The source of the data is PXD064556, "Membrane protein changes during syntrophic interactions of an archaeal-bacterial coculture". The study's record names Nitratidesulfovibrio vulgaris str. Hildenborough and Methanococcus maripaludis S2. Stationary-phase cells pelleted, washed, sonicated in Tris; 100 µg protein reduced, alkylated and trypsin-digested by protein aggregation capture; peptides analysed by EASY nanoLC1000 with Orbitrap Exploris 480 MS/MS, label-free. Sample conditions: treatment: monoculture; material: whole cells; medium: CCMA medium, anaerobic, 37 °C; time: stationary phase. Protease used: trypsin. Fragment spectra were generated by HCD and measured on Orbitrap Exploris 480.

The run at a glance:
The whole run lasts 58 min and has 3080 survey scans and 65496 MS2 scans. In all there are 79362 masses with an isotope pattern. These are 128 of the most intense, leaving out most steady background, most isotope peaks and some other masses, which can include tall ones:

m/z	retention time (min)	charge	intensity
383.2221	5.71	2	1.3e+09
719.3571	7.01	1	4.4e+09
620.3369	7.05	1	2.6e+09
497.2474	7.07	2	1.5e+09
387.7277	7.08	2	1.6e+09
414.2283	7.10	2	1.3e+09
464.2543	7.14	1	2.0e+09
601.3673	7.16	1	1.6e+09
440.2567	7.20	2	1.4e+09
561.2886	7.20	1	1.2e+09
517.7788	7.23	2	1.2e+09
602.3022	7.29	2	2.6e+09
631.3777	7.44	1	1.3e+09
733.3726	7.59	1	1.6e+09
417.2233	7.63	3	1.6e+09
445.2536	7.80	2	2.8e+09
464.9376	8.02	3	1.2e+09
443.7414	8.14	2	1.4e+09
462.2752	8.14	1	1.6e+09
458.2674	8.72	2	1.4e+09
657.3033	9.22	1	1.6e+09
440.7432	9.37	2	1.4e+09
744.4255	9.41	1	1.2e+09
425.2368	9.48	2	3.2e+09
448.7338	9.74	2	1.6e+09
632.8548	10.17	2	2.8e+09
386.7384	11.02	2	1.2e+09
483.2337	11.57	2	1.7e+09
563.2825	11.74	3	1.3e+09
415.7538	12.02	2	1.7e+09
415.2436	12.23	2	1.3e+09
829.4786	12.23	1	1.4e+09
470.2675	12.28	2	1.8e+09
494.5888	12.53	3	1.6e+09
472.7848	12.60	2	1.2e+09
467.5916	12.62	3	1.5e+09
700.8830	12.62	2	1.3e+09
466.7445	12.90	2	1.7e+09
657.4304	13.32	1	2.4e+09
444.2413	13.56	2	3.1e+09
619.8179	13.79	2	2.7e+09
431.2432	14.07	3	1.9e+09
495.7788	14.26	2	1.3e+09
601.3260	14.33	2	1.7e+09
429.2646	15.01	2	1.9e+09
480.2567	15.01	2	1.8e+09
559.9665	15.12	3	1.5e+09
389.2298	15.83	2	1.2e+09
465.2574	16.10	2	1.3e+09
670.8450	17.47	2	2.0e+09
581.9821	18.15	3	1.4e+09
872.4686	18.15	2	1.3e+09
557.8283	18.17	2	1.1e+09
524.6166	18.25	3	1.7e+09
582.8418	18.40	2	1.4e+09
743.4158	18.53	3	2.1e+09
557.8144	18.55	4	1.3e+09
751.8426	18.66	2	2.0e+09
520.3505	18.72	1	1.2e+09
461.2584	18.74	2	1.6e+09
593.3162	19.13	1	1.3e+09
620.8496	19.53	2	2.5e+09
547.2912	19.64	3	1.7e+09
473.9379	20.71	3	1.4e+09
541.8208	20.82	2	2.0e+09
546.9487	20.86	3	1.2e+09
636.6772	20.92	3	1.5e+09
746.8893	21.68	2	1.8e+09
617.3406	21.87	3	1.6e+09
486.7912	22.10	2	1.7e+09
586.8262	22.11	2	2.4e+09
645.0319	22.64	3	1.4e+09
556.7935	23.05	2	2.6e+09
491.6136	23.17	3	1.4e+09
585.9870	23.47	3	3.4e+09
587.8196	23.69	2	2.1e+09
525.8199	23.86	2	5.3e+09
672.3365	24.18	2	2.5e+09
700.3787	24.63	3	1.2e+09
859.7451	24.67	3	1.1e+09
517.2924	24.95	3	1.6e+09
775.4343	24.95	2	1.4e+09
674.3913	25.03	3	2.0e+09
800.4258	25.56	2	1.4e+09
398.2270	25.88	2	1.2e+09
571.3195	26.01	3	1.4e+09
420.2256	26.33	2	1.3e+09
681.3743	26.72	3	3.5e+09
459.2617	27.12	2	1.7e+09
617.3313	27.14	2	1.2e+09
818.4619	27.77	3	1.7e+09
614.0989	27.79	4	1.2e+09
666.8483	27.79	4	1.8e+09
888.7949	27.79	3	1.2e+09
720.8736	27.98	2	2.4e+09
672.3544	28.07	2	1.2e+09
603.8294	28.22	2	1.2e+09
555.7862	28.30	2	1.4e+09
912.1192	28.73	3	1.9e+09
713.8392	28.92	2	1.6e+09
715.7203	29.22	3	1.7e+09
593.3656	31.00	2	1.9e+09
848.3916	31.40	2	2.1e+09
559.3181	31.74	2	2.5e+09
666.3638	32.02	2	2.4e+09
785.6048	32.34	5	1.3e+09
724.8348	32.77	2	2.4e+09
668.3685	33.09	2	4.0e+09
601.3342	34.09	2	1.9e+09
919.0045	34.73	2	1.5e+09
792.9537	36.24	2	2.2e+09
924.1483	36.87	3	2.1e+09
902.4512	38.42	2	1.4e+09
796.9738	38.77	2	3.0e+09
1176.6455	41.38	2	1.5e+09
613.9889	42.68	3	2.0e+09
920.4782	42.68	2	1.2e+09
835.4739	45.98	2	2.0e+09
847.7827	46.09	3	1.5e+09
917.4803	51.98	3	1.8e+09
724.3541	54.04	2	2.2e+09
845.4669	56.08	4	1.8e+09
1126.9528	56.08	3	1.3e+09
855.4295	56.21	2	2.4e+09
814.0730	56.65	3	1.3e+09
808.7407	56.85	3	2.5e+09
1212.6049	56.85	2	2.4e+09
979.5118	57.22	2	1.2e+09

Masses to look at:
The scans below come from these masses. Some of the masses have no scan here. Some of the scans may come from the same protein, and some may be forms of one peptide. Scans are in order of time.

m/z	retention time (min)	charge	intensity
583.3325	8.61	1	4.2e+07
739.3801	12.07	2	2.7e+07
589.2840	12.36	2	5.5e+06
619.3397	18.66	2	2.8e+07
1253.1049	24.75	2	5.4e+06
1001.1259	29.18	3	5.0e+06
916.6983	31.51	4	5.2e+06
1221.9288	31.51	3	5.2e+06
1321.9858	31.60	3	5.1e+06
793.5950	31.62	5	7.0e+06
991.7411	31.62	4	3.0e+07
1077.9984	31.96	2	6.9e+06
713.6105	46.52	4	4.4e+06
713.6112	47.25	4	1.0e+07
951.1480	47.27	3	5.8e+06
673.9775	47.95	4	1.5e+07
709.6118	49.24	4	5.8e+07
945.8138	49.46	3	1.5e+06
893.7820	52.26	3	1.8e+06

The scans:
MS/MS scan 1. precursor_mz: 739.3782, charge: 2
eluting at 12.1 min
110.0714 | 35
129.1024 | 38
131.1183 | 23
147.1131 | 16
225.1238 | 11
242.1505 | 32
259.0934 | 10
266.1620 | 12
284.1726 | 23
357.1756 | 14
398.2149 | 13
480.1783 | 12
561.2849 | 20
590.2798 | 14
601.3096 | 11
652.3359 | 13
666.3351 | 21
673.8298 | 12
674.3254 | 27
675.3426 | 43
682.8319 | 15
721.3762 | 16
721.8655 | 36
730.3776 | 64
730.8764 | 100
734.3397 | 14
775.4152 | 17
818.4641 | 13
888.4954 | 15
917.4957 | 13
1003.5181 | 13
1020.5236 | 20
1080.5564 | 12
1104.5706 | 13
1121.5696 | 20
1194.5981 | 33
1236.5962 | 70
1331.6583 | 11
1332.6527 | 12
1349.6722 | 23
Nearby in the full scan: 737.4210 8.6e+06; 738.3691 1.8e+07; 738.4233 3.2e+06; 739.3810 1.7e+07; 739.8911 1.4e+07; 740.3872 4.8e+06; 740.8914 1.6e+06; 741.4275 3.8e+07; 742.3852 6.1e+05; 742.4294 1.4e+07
Identified fragments: 147.1131 y1 +K, 818.4641 y7, 1020.5236 y9 +SD, 1121.5696 y10 +T, 561.2849 y10^2+, 1236.5962 y11 +D, 682.8319 y12^2+ +Q, 242.1505 b2 +LQ, 357.1756 b3 +D, 129.1024 y1-18, 673.8298 y12-18^2+, 674.3254 y12-17^2+, 225.1238 b2-17
Candidates, best first:
- LQDTSDELEKTAK (99%)
Looks chimeric with: KGTSTDITLYNHK [z=2] - 284.1726 y2, 398.2149 y3, 590.2798 b6, 775.4152 y6, 888.4954 y7, 917.4957 b9, 1003.5181 y8, 1080.5564 b10, 1104.5706 y9, 1194.5981 b11, 1331.6583 b12, 1349.6722 y12

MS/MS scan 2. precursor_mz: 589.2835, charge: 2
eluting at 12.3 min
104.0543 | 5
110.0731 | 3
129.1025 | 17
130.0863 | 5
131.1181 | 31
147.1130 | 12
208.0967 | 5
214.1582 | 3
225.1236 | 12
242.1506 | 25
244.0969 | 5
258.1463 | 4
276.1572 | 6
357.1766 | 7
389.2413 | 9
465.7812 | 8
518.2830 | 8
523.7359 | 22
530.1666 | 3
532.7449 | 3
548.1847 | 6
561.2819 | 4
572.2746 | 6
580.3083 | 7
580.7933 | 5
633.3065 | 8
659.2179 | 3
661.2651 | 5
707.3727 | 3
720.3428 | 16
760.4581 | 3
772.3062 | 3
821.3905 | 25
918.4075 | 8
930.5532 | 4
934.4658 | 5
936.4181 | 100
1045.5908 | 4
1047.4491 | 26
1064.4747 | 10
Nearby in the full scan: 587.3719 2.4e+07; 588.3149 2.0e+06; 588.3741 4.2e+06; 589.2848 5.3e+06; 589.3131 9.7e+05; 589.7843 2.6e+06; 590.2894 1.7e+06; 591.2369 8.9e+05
Against scan 1, this peptide measures about 300.19 Da lighter. The peaks in common include scan 1's b2, b3 and y1. Moved by the same mass, divided by the ion's charge: that scan's y7 to 518.2830 (y4 here), y9 to 720.3428 (y6 here), y10 to 821.3905 (y7 here), y11 to 936.4181 (y8 here), y12^2+ to 532.7449 (y9^2+ here).
Identified fragments: 147.1130 y1 +K, 276.1572 y2 +E, 389.2413 y3 +L, 518.2830 y4 +E, 633.3065 y5 +D, 720.3428 y6 +S, 821.3905 y7 +T, 936.4181 y8 +D, 1064.4747 y9 +Q, 532.7449 y9^2+, 242.1506 b2 +LQ, 357.1766 b3 +D, 129.1025 y1-18, 130.0863 y1-17, 258.1463 y2-18, 918.4075 y8-18, 1047.4491 y9-17, 523.7359 y9-18^2+, 225.1236 b2-17, 772.3062 b7-17, 214.1582 a2
Candidates, best first:
- LQDTSDELEK (99%)

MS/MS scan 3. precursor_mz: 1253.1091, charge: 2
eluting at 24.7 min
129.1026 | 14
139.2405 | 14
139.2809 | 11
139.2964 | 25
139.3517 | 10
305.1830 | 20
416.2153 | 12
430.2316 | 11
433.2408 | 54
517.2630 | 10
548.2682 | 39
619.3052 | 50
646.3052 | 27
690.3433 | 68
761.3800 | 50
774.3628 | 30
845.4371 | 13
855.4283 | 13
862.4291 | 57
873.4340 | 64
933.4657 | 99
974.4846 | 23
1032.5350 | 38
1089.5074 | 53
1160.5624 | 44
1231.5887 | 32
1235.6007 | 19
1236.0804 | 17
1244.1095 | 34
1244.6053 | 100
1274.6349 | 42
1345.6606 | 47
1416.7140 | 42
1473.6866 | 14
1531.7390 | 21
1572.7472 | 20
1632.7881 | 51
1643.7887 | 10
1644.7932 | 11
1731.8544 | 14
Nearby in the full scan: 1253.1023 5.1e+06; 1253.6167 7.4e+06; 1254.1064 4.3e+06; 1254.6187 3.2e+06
Identified fragments: 305.1830 y3 +SAK, 433.2408 y4 +Q, 548.2682 y5 +D, 619.3052 y6 +A, 690.3433 y7 +A, 761.3800 y8 +A, 862.4291 y9 +T, 933.4657 y10 +A, 1032.5350 y11 +V, 1274.6349 y13 +NQ, 1416.7140 y15 +AA, 1531.7390 y16 +D, 1632.7881 y17 +T, 1731.8544 y18 +V, 430.2316 b4, 517.2630 b5 +S, 646.3052 b6 +E, 774.3628 b7 +Q, 873.4340 b8 +V, 974.4846 b9 +T, 1089.5074 b10 +D, 1231.5887 b12 +AA, 1473.6866 b14 +NQ, 1572.7472 b15 +V, 1643.7887 b16 +A, 129.1026 y1-18, 416.2153 y4-17, 855.4283 b8-18, 845.4371 a8, 1244.1095 p-18^2+, 1244.6053 p-17^2+, 1644.7932 b16 13C
Candidates, best first:
- AKETSEQVTDAANQVATAAADQSAK (99%)

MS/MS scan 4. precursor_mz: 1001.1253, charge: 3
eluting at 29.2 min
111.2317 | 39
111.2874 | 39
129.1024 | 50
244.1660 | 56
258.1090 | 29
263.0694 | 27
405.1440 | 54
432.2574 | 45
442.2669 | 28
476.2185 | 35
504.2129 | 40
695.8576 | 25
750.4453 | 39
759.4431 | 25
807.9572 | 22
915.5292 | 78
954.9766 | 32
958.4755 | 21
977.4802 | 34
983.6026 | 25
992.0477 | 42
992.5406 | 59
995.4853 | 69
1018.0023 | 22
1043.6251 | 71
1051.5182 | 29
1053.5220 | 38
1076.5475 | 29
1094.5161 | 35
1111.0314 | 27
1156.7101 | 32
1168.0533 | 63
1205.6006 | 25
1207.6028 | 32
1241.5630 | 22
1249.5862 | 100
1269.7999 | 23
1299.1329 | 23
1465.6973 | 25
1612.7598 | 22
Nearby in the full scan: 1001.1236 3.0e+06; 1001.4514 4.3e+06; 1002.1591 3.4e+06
Identified fragments: 977.4802 y9, 1076.5475 y10 +V, 1205.6006 y11 +E, 1018.0023 y19^2+, 1053.5220 y20^2+ +A, 1111.0314 y21^2+ +D, 1168.0533 y22^2+ +N, 1249.5862 y23^2+ +Y, 1299.1329 y24^2+ +V, 258.1090 b3 +AAD, 405.1440 b4 +M[Oxidation], 504.2129 b5 +V, 129.1024 y1-18, 476.2185 a5
Candidates, best first:
- AADM[Oxidation]VYNDAEQSVDSAIEVKDNSETGVK (90%)
Looks chimeric with: EMAEKYKDVPAKFGEDIDLSMYPTPK [z=3] - 244.1660 y2, 442.2669 y4, 1051.5182 y9, 1094.5161 b9, 1465.6973 y13, 1612.7598 y14

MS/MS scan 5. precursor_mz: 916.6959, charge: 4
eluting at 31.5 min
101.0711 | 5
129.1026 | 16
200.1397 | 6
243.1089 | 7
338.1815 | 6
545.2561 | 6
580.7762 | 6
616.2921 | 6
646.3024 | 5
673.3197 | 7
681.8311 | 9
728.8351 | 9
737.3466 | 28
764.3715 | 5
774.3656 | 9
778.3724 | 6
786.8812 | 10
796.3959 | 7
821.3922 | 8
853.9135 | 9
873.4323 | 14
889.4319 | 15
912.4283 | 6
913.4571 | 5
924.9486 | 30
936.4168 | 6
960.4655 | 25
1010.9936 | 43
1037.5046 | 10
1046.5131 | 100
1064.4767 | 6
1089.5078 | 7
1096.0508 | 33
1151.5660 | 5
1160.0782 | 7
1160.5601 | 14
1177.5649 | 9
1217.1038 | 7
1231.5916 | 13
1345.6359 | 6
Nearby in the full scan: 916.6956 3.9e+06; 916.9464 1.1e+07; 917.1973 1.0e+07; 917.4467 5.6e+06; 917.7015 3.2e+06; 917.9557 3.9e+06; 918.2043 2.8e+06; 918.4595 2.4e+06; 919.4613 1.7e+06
Relative to scan 3, the neutral mass is about 1158.55 Da heavier. Recurring here: that scan's b6, b7, b8, b10 and b12.
Identified fragments: 821.3922 y7, 936.4168 y8 +D, 1064.4767 y9 +Q, 1177.5649 y10 +L, 796.3959 y14^2+, 853.9135 y15^2+ +D, 889.4319 y16^2+ +A, 924.9486 y17^2+ +A, 960.4655 y18^2+ +A, 1010.9936 y19^2+ +T, 1046.5131 y20^2+ +A, 1096.0508 y21^2+ +V, 1160.0782 y22^2+ +Q, 1217.1038 y23^2+ +N, 200.1397 b2 +AK, 646.3024 b6, 774.3656 b7 +Q, 873.4323 b8 +V, 1089.5078 b10 +TD, 545.2561 b10^2+, 1160.5601 b11 +A, 580.7762 b11^2+, 1231.5916 b12 +A, 616.2921 b12^2+, 1345.6359 b13 +N, 673.3197 b13^2+, 737.3466 b14^2+ +Q, 786.8812 b15^2+ +V, 129.1026 y1-18, 1037.5046 y20-18^2+, 1151.5660 y22-17^2+, 728.8351 b14-17^2+, 778.3724 b15-17^2+, 912.4283 p-17^4+, 243.1089 NQ internal, 101.0711 Q immonium
Candidates, best first:
- AKETSEQVTDAANQVATAAADQSAKLQDTSDELEK (99%)

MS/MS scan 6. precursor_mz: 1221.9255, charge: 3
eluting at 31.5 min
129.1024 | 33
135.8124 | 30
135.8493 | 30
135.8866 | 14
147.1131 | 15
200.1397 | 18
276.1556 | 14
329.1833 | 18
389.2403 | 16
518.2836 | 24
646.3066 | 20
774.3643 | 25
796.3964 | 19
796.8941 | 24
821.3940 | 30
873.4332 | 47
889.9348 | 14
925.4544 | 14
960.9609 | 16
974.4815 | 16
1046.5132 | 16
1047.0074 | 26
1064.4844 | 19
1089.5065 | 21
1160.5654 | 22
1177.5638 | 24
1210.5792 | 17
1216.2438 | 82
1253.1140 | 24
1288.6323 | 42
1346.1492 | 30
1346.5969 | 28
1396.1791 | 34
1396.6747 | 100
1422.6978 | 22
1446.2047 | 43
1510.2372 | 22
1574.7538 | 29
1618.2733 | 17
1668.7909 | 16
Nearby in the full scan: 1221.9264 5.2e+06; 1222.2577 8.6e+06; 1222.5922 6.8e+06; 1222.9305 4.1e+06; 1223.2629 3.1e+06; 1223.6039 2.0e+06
Same neutral mass as scan 5, at another charge and at about the same time. The peaks in common include scan 5's b7, b8, b10, y7, y9, y10, y14^2+ and y20^2+.
Identified fragments: 147.1131 y1 +K, 276.1556 y2 +E, 389.2403 y3 +L, 518.2836 y4 +E, 821.3940 y7 +TSD, 1064.4844 y9 +QD, 1177.5638 y10 +L, 796.3964 y14^2+, 1046.5132 y20^2+, 1396.1791 y27^2+, 200.1397 b2 +AK, 329.1833 b3 +E, 646.3066 b6 +TSE, 774.3643 b7 +Q, 873.4332 b8 +V, 974.4815 b9 +T, 1089.5065 b10 +D, 129.1024 y1-18, 1288.6323 y11-17, 1574.7538 y14-17, 1216.2438 p-17^3+, 796.8941 y14^2+ 13C, 1047.0074 y20^2+ 13C, 1396.6747 y27^2+ 13C
Candidates, best first:
- AKETSEQVTDAANQVATAAADQSAKLQDTSDELEK (99%)

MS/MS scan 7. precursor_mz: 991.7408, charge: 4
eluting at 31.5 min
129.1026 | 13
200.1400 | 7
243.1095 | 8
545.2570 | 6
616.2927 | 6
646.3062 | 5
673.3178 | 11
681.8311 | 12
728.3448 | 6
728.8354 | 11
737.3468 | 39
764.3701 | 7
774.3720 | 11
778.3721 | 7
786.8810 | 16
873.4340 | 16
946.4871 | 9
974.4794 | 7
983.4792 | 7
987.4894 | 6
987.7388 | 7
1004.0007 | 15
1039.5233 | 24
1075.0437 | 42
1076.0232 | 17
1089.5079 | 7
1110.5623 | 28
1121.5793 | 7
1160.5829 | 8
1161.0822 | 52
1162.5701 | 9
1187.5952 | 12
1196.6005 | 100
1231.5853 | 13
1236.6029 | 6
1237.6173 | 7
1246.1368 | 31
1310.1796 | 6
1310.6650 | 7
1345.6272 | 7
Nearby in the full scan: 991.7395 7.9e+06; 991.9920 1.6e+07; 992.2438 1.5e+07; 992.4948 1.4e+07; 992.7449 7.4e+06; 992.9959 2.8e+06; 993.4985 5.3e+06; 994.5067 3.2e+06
Against scan 6, this peptide measures about 300.18 Da heavier. The peaks in common include scan 6's b2, b6, b7, b8, b9 and b10. Moved by the same mass, divided by the ion's charge: scan 6's y7 to 1121.5793 (y10 here), y14^2+ to 946.4871 (y17^2+ here), y20^2+ to 1196.6005 (y23^2+ here).
Identified fragments: 1121.5793 y10, 1236.6029 y11 +D, 946.4871 y17^2+, 1004.0007 y18^2+ +D, 1039.5233 y19^2+ +A, 1075.0437 y20^2+ +A, 1110.5623 y21^2+ +A, 1161.0822 y22^2+ +T, 1196.6005 y23^2+ +A, 1246.1368 y24^2+ +V, 200.1400 b2 +AK, 646.3062 b6, 774.3720 b7 +Q, 873.4340 b8 +V, 974.4794 b9 +T, 1089.5079 b10 +D, 545.2570 b10^2+, 1231.5853 b12 +AA, 616.2927 b12^2+, 1345.6272 b13 +N, 673.3178 b13^2+, 737.3468 b14^2+ +Q, 786.8810 b15^2+ +V, 129.1026 y1-18, 1187.5952 y23-18^2+, 1237.6173 y24-17^2+, 728.3448 b14-18^2+, 728.8354 b14-17^2+, 778.3721 b15-17^2+, 987.4894 p-17^4+, 243.1095 NQ internal, 987.7388 p-17^4+ 13C
Candidates, best first:
- AKETSEQVTDAANQVATAAADQSAKLQDTSDELEKTAK (90%)

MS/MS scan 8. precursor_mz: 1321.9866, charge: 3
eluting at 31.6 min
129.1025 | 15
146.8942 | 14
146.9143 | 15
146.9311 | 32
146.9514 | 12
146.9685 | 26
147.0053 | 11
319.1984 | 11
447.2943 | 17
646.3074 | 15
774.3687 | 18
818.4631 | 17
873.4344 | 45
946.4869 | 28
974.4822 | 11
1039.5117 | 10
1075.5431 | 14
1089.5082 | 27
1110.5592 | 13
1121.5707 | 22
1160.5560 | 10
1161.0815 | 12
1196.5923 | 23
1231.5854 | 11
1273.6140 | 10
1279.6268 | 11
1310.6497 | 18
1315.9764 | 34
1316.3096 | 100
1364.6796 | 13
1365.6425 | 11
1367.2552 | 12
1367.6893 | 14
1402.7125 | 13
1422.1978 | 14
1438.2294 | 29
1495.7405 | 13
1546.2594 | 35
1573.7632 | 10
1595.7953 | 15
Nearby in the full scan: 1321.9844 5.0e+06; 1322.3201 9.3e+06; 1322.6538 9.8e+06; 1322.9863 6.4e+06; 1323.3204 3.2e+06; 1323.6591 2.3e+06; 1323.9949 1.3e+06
Same neutral mass as scan 7, at another charge and at about the same time. The peaks in common include scan 7's b10, b12, y10, y17^2+, y19^2+, y21^2+, y22^2+ and y23^2+.
Identified fragments: 319.1984 y3 +TAK, 447.2943 y4 +K, 818.4631 y7 +ELE, 1121.5707 y10 +TSD, 946.4869 y17^2+, 1039.5117 y19^2+ +AD, 1110.5592 y21^2+ +AA, 1161.0815 y22^2+ +T, 1196.5923 y23^2+ +A, 1402.7125 y27^2+, 1438.2294 y28^2+ +A, 1495.7405 y29^2+ +D, 1546.2594 y30^2+ +T, 1595.7953 y31^2+ +V, 646.3074 b6, 774.3687 b7 +Q, 873.4344 b8 +V, 974.4822 b9 +T, 1089.5082 b10 +D, 1160.5560 b11 +A, 1231.5854 b12 +A, 1422.1978 b28^2+, 1573.7632 b31^2+ +TSD, 129.1025 y1-18, 1315.9764 p-18^3+, 1316.3096 p-17^3+
Candidates, best first:
- AKETSEQVTDAANQVATAAADQSAKLQDTSDELEKTAK (90%)

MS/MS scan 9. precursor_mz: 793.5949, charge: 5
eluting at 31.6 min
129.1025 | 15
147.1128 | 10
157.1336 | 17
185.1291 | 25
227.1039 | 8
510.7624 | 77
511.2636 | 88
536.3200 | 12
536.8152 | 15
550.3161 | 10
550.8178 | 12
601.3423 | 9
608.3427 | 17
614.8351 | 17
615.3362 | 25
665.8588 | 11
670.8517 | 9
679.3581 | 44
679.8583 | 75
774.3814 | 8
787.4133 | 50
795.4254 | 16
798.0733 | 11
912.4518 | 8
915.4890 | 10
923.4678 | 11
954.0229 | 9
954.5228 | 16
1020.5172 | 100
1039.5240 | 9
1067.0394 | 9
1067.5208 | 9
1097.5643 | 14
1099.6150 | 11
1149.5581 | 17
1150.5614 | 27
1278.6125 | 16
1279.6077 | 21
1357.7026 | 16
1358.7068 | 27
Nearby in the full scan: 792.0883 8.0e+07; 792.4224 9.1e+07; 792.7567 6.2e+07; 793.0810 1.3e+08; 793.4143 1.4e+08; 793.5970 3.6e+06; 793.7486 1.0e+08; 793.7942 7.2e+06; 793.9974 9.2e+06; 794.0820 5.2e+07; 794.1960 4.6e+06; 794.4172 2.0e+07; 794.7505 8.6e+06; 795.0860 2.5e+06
Identified fragments: 147.1128 y1 +K, 1020.5172 y9, 510.7624 y9^2+, 1039.5240 y19^2+, 774.3814 y22^3+ +TAA, 798.0733 y23^3+ +A, 129.1025 y1-18, 915.4890 y8-18, 511.2636 y9^2+ 13C
Candidates, best first:
- AKETSEQVTDAANQVATAAADQSAKLQDTSDELEKTAK (60%)
Looks chimeric with: LAEKLKEMGVEEPEWTNFVK [z=3] - 185.1291 b2, 608.3427 y5, 1099.6150 b10, 1149.5581 y9, 1357.7026 b12

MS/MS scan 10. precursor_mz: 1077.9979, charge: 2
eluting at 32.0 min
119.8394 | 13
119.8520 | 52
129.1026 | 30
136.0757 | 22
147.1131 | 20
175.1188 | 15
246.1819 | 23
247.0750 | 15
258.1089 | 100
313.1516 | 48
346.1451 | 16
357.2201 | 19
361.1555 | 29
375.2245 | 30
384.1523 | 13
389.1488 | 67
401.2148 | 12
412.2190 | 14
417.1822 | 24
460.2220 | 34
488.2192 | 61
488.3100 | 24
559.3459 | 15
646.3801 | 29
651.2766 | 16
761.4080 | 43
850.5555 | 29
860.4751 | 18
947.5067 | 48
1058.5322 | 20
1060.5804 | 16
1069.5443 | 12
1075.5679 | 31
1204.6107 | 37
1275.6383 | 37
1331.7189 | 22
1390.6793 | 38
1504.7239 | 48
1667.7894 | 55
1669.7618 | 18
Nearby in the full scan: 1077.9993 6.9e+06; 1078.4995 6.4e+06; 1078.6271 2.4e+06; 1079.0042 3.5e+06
Identified fragments: 147.1131 y1 +K, 246.1819 y2 +V, 375.2245 y3 +E, 488.3100 y4 +I, 559.3459 y5 +A, 646.3801 y6 +S, 761.4080 y7 +D, 860.4751 y8 +V, 947.5067 y9 +S, 1075.5679 y10 +Q, 1204.6107 y11 +E, 1275.6383 y12 +A, 1390.6793 y13 +D, 1504.7239 y14 +N, 1667.7894 y15 +Y, 258.1089 b3 +AAD, 389.1488 b4 +M, 488.2192 b5 +V, 651.2766 b6 +Y, 129.1026 y1-18, 1058.5322 y10-17, 361.1555 a4, 460.2220 a5, 247.0750 DM internal, 346.1451 DMV internal, 417.1822 ADMV internal, 136.0757 Y immonium
Candidates, best first:
- AADMVYNDAEQSVDSAIEVK (99%)

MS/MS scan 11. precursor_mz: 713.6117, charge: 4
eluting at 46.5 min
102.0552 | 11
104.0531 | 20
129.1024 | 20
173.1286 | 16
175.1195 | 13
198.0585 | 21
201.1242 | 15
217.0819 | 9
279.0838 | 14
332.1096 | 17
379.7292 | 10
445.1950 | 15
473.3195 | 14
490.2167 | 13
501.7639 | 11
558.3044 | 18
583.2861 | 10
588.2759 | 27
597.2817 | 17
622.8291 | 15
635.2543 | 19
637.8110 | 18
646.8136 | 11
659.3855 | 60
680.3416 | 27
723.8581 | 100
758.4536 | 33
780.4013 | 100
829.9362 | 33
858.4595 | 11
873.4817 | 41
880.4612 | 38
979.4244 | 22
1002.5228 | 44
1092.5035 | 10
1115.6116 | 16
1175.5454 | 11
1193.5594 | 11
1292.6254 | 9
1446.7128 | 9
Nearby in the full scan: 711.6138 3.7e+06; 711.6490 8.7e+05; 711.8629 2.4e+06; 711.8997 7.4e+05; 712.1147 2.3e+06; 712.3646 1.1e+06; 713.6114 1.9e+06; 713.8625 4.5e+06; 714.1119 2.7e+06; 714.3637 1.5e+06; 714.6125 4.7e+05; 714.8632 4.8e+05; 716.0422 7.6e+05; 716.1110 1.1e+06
Identified fragments: 175.1195 y1 +R, 473.3195 y4 +GLK, 659.3855 y6 +GE, 758.4536 y7 +V, 379.7292 y7^2+, 873.4817 y8 +D, 1002.5228 y9 +E, 501.7639 y9^2+, 1115.6116 y10 +L, 558.3044 y10^2+, 622.8291 y11^2+ +E, 680.3416 y12^2+ +D, 1446.7128 y13 +S, 723.8581 y13^2+, 780.4013 y14^2+ +L, 829.9362 y15^2+ +V, 880.4612 y16^2+ +T, 279.0838 b2 +M[Oxidation]M, 635.2543 b5 +ENL, 979.4244 b8 +KSE, 490.2167 b8^2+, 1092.5035 b9 +I, 1193.5594 b10 +T, 597.2817 b10^2+, 1292.6254 b11 +V, 646.8136 b11^2+, 1175.5454 b10-18, 588.2759 b10-18^2+, 637.8110 b11-18^2+, 173.1286 TV-28 internal, 201.1242 TV internal, 217.0819 SE internal, 332.1096 SDE internal, 445.1950 LSDE internal, 102.0552 E immonium, 104.0531 M immonium
Candidates, best first:
- M[Oxidation]MENLKSEITVLSDELEDVGEGLKR (70%)
- MM[Oxidation]ENLKSEITVLSDELEDVGEGLKR (25%)
Positional isomers that this scan does not fully resolve.

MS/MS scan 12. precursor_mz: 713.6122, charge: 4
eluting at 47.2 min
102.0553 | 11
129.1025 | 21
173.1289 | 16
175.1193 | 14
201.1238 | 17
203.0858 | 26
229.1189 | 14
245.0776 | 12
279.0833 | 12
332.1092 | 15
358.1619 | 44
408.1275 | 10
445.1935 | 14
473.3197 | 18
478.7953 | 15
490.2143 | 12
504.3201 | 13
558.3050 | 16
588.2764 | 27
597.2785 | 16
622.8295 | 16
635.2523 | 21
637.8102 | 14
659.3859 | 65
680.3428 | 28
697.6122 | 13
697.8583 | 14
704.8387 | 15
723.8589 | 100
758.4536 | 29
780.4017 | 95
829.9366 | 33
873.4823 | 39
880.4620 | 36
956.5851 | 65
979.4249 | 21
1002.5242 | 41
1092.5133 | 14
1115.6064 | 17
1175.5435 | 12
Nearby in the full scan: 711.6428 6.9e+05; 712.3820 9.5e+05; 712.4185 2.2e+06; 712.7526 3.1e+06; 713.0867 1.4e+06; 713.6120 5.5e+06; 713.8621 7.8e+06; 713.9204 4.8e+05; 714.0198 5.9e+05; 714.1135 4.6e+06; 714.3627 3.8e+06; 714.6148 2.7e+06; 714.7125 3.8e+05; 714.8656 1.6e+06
Identified fragments: 175.1193 y1 +R, 473.3197 y4 +GLK, 659.3859 y6 +GE, 758.4536 y7 +V, 873.4823 y8 +D, 1002.5242 y9 +E, 1115.6064 y10 +L, 558.3050 y10^2+, 622.8295 y11^2+ +E, 680.3428 y12^2+ +D, 723.8589 y13^2+ +S, 780.4017 y14^2+ +L, 829.9366 y15^2+ +V, 880.4620 y16^2+ +T, 279.0833 b2 +M[Oxidation]M, 408.1275 b3 +E, 635.2523 b5 +NL, 979.4249 b8 +KSE, 490.2143 b8^2+, 1092.5133 b9 +I, 597.2785 b10^2+ +T, 1175.5435 b10-18, 588.2764 b10-18^2+, 637.8102 b11-18^2+, 697.6122 p-64^4+, 173.1289 TV-28 internal, 201.1238 TV internal, 245.0776 DE internal, 332.1092 SDE internal, 358.1619 DEL internal, 445.1935 LSDE internal, 102.0553 E immonium, 697.8583 p-64^4+ 13C
Candidates, best first:
- M[Oxidation]MENLKSEITVLSDELEDVGEGLKR (70%)
- MM[Oxidation]ENLKSEITVLSDELEDVGEGLKR (30%)
Positional isomers that this scan does not fully resolve.

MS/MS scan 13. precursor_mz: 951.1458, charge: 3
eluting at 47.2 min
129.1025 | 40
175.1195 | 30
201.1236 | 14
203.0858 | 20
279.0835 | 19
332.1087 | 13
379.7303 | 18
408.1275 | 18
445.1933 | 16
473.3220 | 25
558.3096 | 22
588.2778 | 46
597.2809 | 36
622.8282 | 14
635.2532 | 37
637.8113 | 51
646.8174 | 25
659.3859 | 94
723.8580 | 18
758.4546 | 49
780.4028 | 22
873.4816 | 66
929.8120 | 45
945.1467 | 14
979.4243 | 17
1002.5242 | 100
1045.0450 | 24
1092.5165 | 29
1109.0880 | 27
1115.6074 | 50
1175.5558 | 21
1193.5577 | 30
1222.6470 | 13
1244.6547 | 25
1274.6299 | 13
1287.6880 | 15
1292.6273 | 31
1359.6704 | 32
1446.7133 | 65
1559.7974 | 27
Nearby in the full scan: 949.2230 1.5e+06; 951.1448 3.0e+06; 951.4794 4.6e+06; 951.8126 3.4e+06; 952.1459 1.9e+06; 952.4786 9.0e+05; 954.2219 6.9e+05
Identified fragments: 175.1195 y1 +R, 473.3220 y4 +GLK, 659.3859 y6 +GE, 758.4546 y7 +V, 379.7303 y7^2+, 873.4816 y8 +D, 1002.5242 y9 +E, 1115.6074 y10 +L, 558.3096 y10^2+, 1244.6547 y11 +E, 622.8282 y11^2+, 1359.6704 y12 +D, 1446.7133 y13 +S, 723.8580 y13^2+, 1559.7974 y14 +L, 780.4028 y14^2+, 1045.0450 y19^2+, 1109.0880 y20^2+ +K, 1222.6470 y22^2+ +NL, 279.0835 b2 +MM[Oxidation], 408.1275 b3 +E, 635.2532 b5 +NL, 979.4243 b8 +KSE, 1092.5165 b9 +I, 1193.5577 b10 +T, 597.2809 b10^2+, 1292.6273 b11 +V, 646.8174 b11^2+, 1175.5558 b10-18, 588.2778 b10-18^2+, 637.8113 b11-18^2+, 929.8120 p-64^3+, 945.1467 p-18^3+, 201.1236 TV internal, 332.1087 SDE internal, 445.1933 LSDE internal
Candidates, best first:
- MM[Oxidation]ENLKSEITVLSDELEDVGEGLKR (50%)
- M[Oxidation]MENLKSEITVLSDELEDVGEGLKR (50%)
Positional isomers that this scan does not fully resolve.

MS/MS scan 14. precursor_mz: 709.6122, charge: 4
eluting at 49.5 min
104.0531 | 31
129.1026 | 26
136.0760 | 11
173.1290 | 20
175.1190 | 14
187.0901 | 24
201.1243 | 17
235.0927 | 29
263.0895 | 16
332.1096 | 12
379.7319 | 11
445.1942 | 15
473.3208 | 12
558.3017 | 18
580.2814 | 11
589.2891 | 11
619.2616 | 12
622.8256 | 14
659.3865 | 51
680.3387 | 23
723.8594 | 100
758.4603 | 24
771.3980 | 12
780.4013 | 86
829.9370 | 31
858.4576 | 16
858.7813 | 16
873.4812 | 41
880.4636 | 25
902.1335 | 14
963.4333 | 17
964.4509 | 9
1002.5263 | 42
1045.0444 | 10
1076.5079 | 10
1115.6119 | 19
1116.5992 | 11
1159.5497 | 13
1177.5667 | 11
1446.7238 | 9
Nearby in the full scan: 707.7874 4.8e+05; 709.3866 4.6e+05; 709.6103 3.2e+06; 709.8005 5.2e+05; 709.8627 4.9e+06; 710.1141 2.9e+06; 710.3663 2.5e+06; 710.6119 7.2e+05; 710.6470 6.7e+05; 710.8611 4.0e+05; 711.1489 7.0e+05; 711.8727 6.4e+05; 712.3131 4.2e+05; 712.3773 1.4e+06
Identified fragments: 175.1190 y1 +R, 473.3208 y4 +GLK, 659.3865 y6 +GE, 758.4603 y7 +V, 379.7319 y7^2+, 873.4812 y8 +D, 1002.5263 y9 +E, 1115.6119 y10 +L, 558.3017 y10^2+, 622.8256 y11^2+ +E, 680.3387 y12^2+ +D, 1446.7238 y13 +S, 723.8594 y13^2+, 780.4013 y14^2+ +L, 829.9370 y15^2+ +V, 880.4636 y16^2+ +T, 1045.0444 y19^2+ +SEI, 858.4576 y23^3+, 902.1335 y24^3+ +M, 263.0895 b2 +MM, 619.2616 b5 +ENL, 963.4333 b8 +KSE, 1076.5079 b9 +I, 1177.5667 b10 +T, 589.2891 b10^2+, 771.3980 y14-18^2+, 1159.5497 b10-18, 580.2814 b10-18^2+, 235.0927 a2, 173.1290 TV-28 internal, 201.1243 TV internal, 332.1096 SDE internal, 445.1942 LSDE internal, 104.0531 M immonium
Candidates, best first:
- MMENLKSEITVLSDELEDVGEGLKR (99%)

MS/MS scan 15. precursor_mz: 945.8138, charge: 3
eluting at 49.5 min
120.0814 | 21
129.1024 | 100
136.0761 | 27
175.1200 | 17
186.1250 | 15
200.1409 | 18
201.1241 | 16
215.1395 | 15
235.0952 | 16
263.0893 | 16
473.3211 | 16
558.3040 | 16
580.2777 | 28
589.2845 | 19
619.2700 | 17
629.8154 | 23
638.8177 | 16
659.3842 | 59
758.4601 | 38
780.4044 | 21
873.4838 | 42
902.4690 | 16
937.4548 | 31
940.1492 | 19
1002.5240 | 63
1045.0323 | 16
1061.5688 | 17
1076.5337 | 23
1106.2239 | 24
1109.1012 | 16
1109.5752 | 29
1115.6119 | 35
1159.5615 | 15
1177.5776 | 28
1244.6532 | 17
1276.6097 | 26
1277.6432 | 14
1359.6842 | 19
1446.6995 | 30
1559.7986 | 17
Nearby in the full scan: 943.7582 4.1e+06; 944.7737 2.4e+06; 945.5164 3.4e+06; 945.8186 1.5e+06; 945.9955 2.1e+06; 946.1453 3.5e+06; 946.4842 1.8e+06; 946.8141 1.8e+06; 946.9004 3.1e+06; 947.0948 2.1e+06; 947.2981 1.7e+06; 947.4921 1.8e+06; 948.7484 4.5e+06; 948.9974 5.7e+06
Same neutral mass as scan 14, in a different charge state and at about the same time. Shared peaks include that scan's y7, y8, y9, y10, y10^2+, y13, y14^2+ and y19^2+.
Identified fragments: 175.1200 y1 +R, 473.3211 y4 +GLK, 659.3842 y6 +GE, 758.4601 y7 +V, 873.4838 y8 +D, 1002.5240 y9 +E, 1115.6119 y10 +L, 558.3040 y10^2+, 1244.6532 y11 +E, 1359.6842 y12 +D, 1446.6995 y13 +S, 1559.7986 y14 +L, 780.4044 y14^2+, 1045.0323 y19^2+, 1109.1012 y20^2+ +K, 263.0893 b2 +MM, 619.2700 b5 +ENL, 1177.5776 b10, 589.2845 b10^2+, 638.8177 b11^2+ +V, 200.1409 y3-17^2+, 1159.5615 b10-18, 580.2777 b10-18^2+, 629.8154 b11-18^2+, 235.0952 a2, 940.1492 p-17^3+, 201.1241 TV internal, 215.1395 IT internal
Candidates, best first:
- MMENLKSEITVLSDELEDVGEGLKR (99%)

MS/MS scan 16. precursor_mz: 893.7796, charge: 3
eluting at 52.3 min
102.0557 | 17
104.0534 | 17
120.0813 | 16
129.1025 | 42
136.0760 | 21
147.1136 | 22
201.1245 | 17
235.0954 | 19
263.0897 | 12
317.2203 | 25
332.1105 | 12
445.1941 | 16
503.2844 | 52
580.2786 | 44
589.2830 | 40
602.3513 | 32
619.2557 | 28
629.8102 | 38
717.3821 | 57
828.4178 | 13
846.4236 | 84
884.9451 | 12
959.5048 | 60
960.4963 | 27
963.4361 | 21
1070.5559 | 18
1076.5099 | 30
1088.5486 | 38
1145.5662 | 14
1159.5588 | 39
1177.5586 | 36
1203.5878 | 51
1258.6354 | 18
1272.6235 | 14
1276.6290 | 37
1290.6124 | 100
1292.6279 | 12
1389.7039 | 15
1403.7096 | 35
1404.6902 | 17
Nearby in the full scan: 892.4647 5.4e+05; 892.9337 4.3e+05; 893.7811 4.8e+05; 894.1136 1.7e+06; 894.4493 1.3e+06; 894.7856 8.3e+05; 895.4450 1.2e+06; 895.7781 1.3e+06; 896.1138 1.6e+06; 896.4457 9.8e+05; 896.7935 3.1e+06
Relative to scan 15, this peptide measures about 156.10 Da lighter. Recurring here: scan 15's b2, b5, b10 and b10^2+. Moved by the same mass: scan 15's y4 to 317.2203 (y3 here), y6 to 503.2844 (y5 here), y7 to 602.3513 (y6 here), y8 to 717.3821 (y7 here), y9 to 846.4236 (y8 here).
Identified fragments: 147.1136 y1 +K, 317.2203 y3 +GL, 503.2844 y5 +GE, 602.3513 y6 +V, 717.3821 y7 +D, 846.4236 y8 +E, 959.5048 y9 +L, 1088.5486 y10 +E, 1203.5878 y11 +D, 1290.6124 y12 +S, 1403.7096 y13 +L, 263.0897 b2 +MM, 619.2557 b5 +ENL, 963.4361 b8 +KSE, 1076.5099 b9 +I, 1177.5586 b10 +T, 589.2830 b10^2+, 1276.6290 b11 +V, 1389.7039 b12 +L, 129.1025 y1-18, 828.4178 y8-18, 1070.5559 y10-18, 1159.5588 b10-18, 580.2786 b10-18^2+, 1258.6354 b11-18, 629.8102 b11-18^2+, 235.0954 a2, 201.1245 TV internal, 332.1105 SDE internal, 445.1941 LSDE internal, 102.0557 E immonium, 104.0534 M immonium
Candidates, best first:
- MMENLKSEITVLSDELEDVGEGLK (99%)

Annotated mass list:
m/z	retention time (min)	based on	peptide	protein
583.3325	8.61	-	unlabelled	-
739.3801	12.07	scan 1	LQDTSDELEKTAK	Methyl-accepting chemotaxis protein (Q6M058)
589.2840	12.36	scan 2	LQDTSDELEK	Methyl-accepting chemotaxis protein (Q6M058)
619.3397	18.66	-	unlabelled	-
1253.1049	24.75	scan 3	AKETSEQVTDAANQVATAAADQSAK	Methyl-accepting chemotaxis protein (Q6M058)
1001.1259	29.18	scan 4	AADM[Oxidation]VYNDAEQSVDSAIEVKDNSETGVK	Methyl-accepting chemotaxis protein (Q6M058)
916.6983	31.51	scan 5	AKETSEQVTDAANQVATAAADQSAKLQDTSDELEK	Methyl-accepting chemotaxis protein (Q6M058)
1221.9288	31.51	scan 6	AKETSEQVTDAANQVATAAADQSAKLQDTSDELEK	Methyl-accepting chemotaxis protein (Q6M058)
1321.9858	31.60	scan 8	AKETSEQVTDAANQVATAAADQSAKLQDTSDELEKTAK	Methyl-accepting chemotaxis protein (Q6M058)
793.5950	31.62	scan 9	AKETSEQVTDAANQVATAAADQSAKLQDTSDELEKTAK (uncertain)	Methyl-accepting chemotaxis protein (Q6M058), if the peptide is right
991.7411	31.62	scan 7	AKETSEQVTDAANQVATAAADQSAKLQDTSDELEKTAK	Methyl-accepting chemotaxis protein (Q6M058)
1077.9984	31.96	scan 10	AADMVYNDAEQSVDSAIEVK	Methyl-accepting chemotaxis protein (Q6M058)
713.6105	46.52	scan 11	M[Oxidation]MENLKSEITVLSDELEDVGEGLKR (site uncertain)	Methyl-accepting chemotaxis protein (Q6M058)
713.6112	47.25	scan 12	M[Oxidation]MENLKSEITVLSDELEDVGEGLKR (site uncertain)	Methyl-accepting chemotaxis protein (Q6M058)
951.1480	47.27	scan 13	MM[Oxidation]ENLKSEITVLSDELEDVGEGLKR (site uncertain)	Methyl-accepting chemotaxis protein (Q6M058)
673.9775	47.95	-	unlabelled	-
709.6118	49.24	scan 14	MMENLKSEITVLSDELEDVGEGLKR	Methyl-accepting chemotaxis protein (Q6M058)
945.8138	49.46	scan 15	MMENLKSEITVLSDELEDVGEGLKR	Methyl-accepting chemotaxis protein (Q6M058)
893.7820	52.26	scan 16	MMENLKSEITVLSDELEDVGEGLK	Methyl-accepting chemotaxis protein (Q6M058)

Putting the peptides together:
- Scans 1, 2, 3, 4, 5, 6, 7, 8, 10, 11, 12, 13, 14, 15 and 16: 9 peptides of Methyl-accepting chemotaxis protein (MMP0413, Q6M058). These scans cover residues 423-513 of its 731 residues. Scan 9 may belong here too.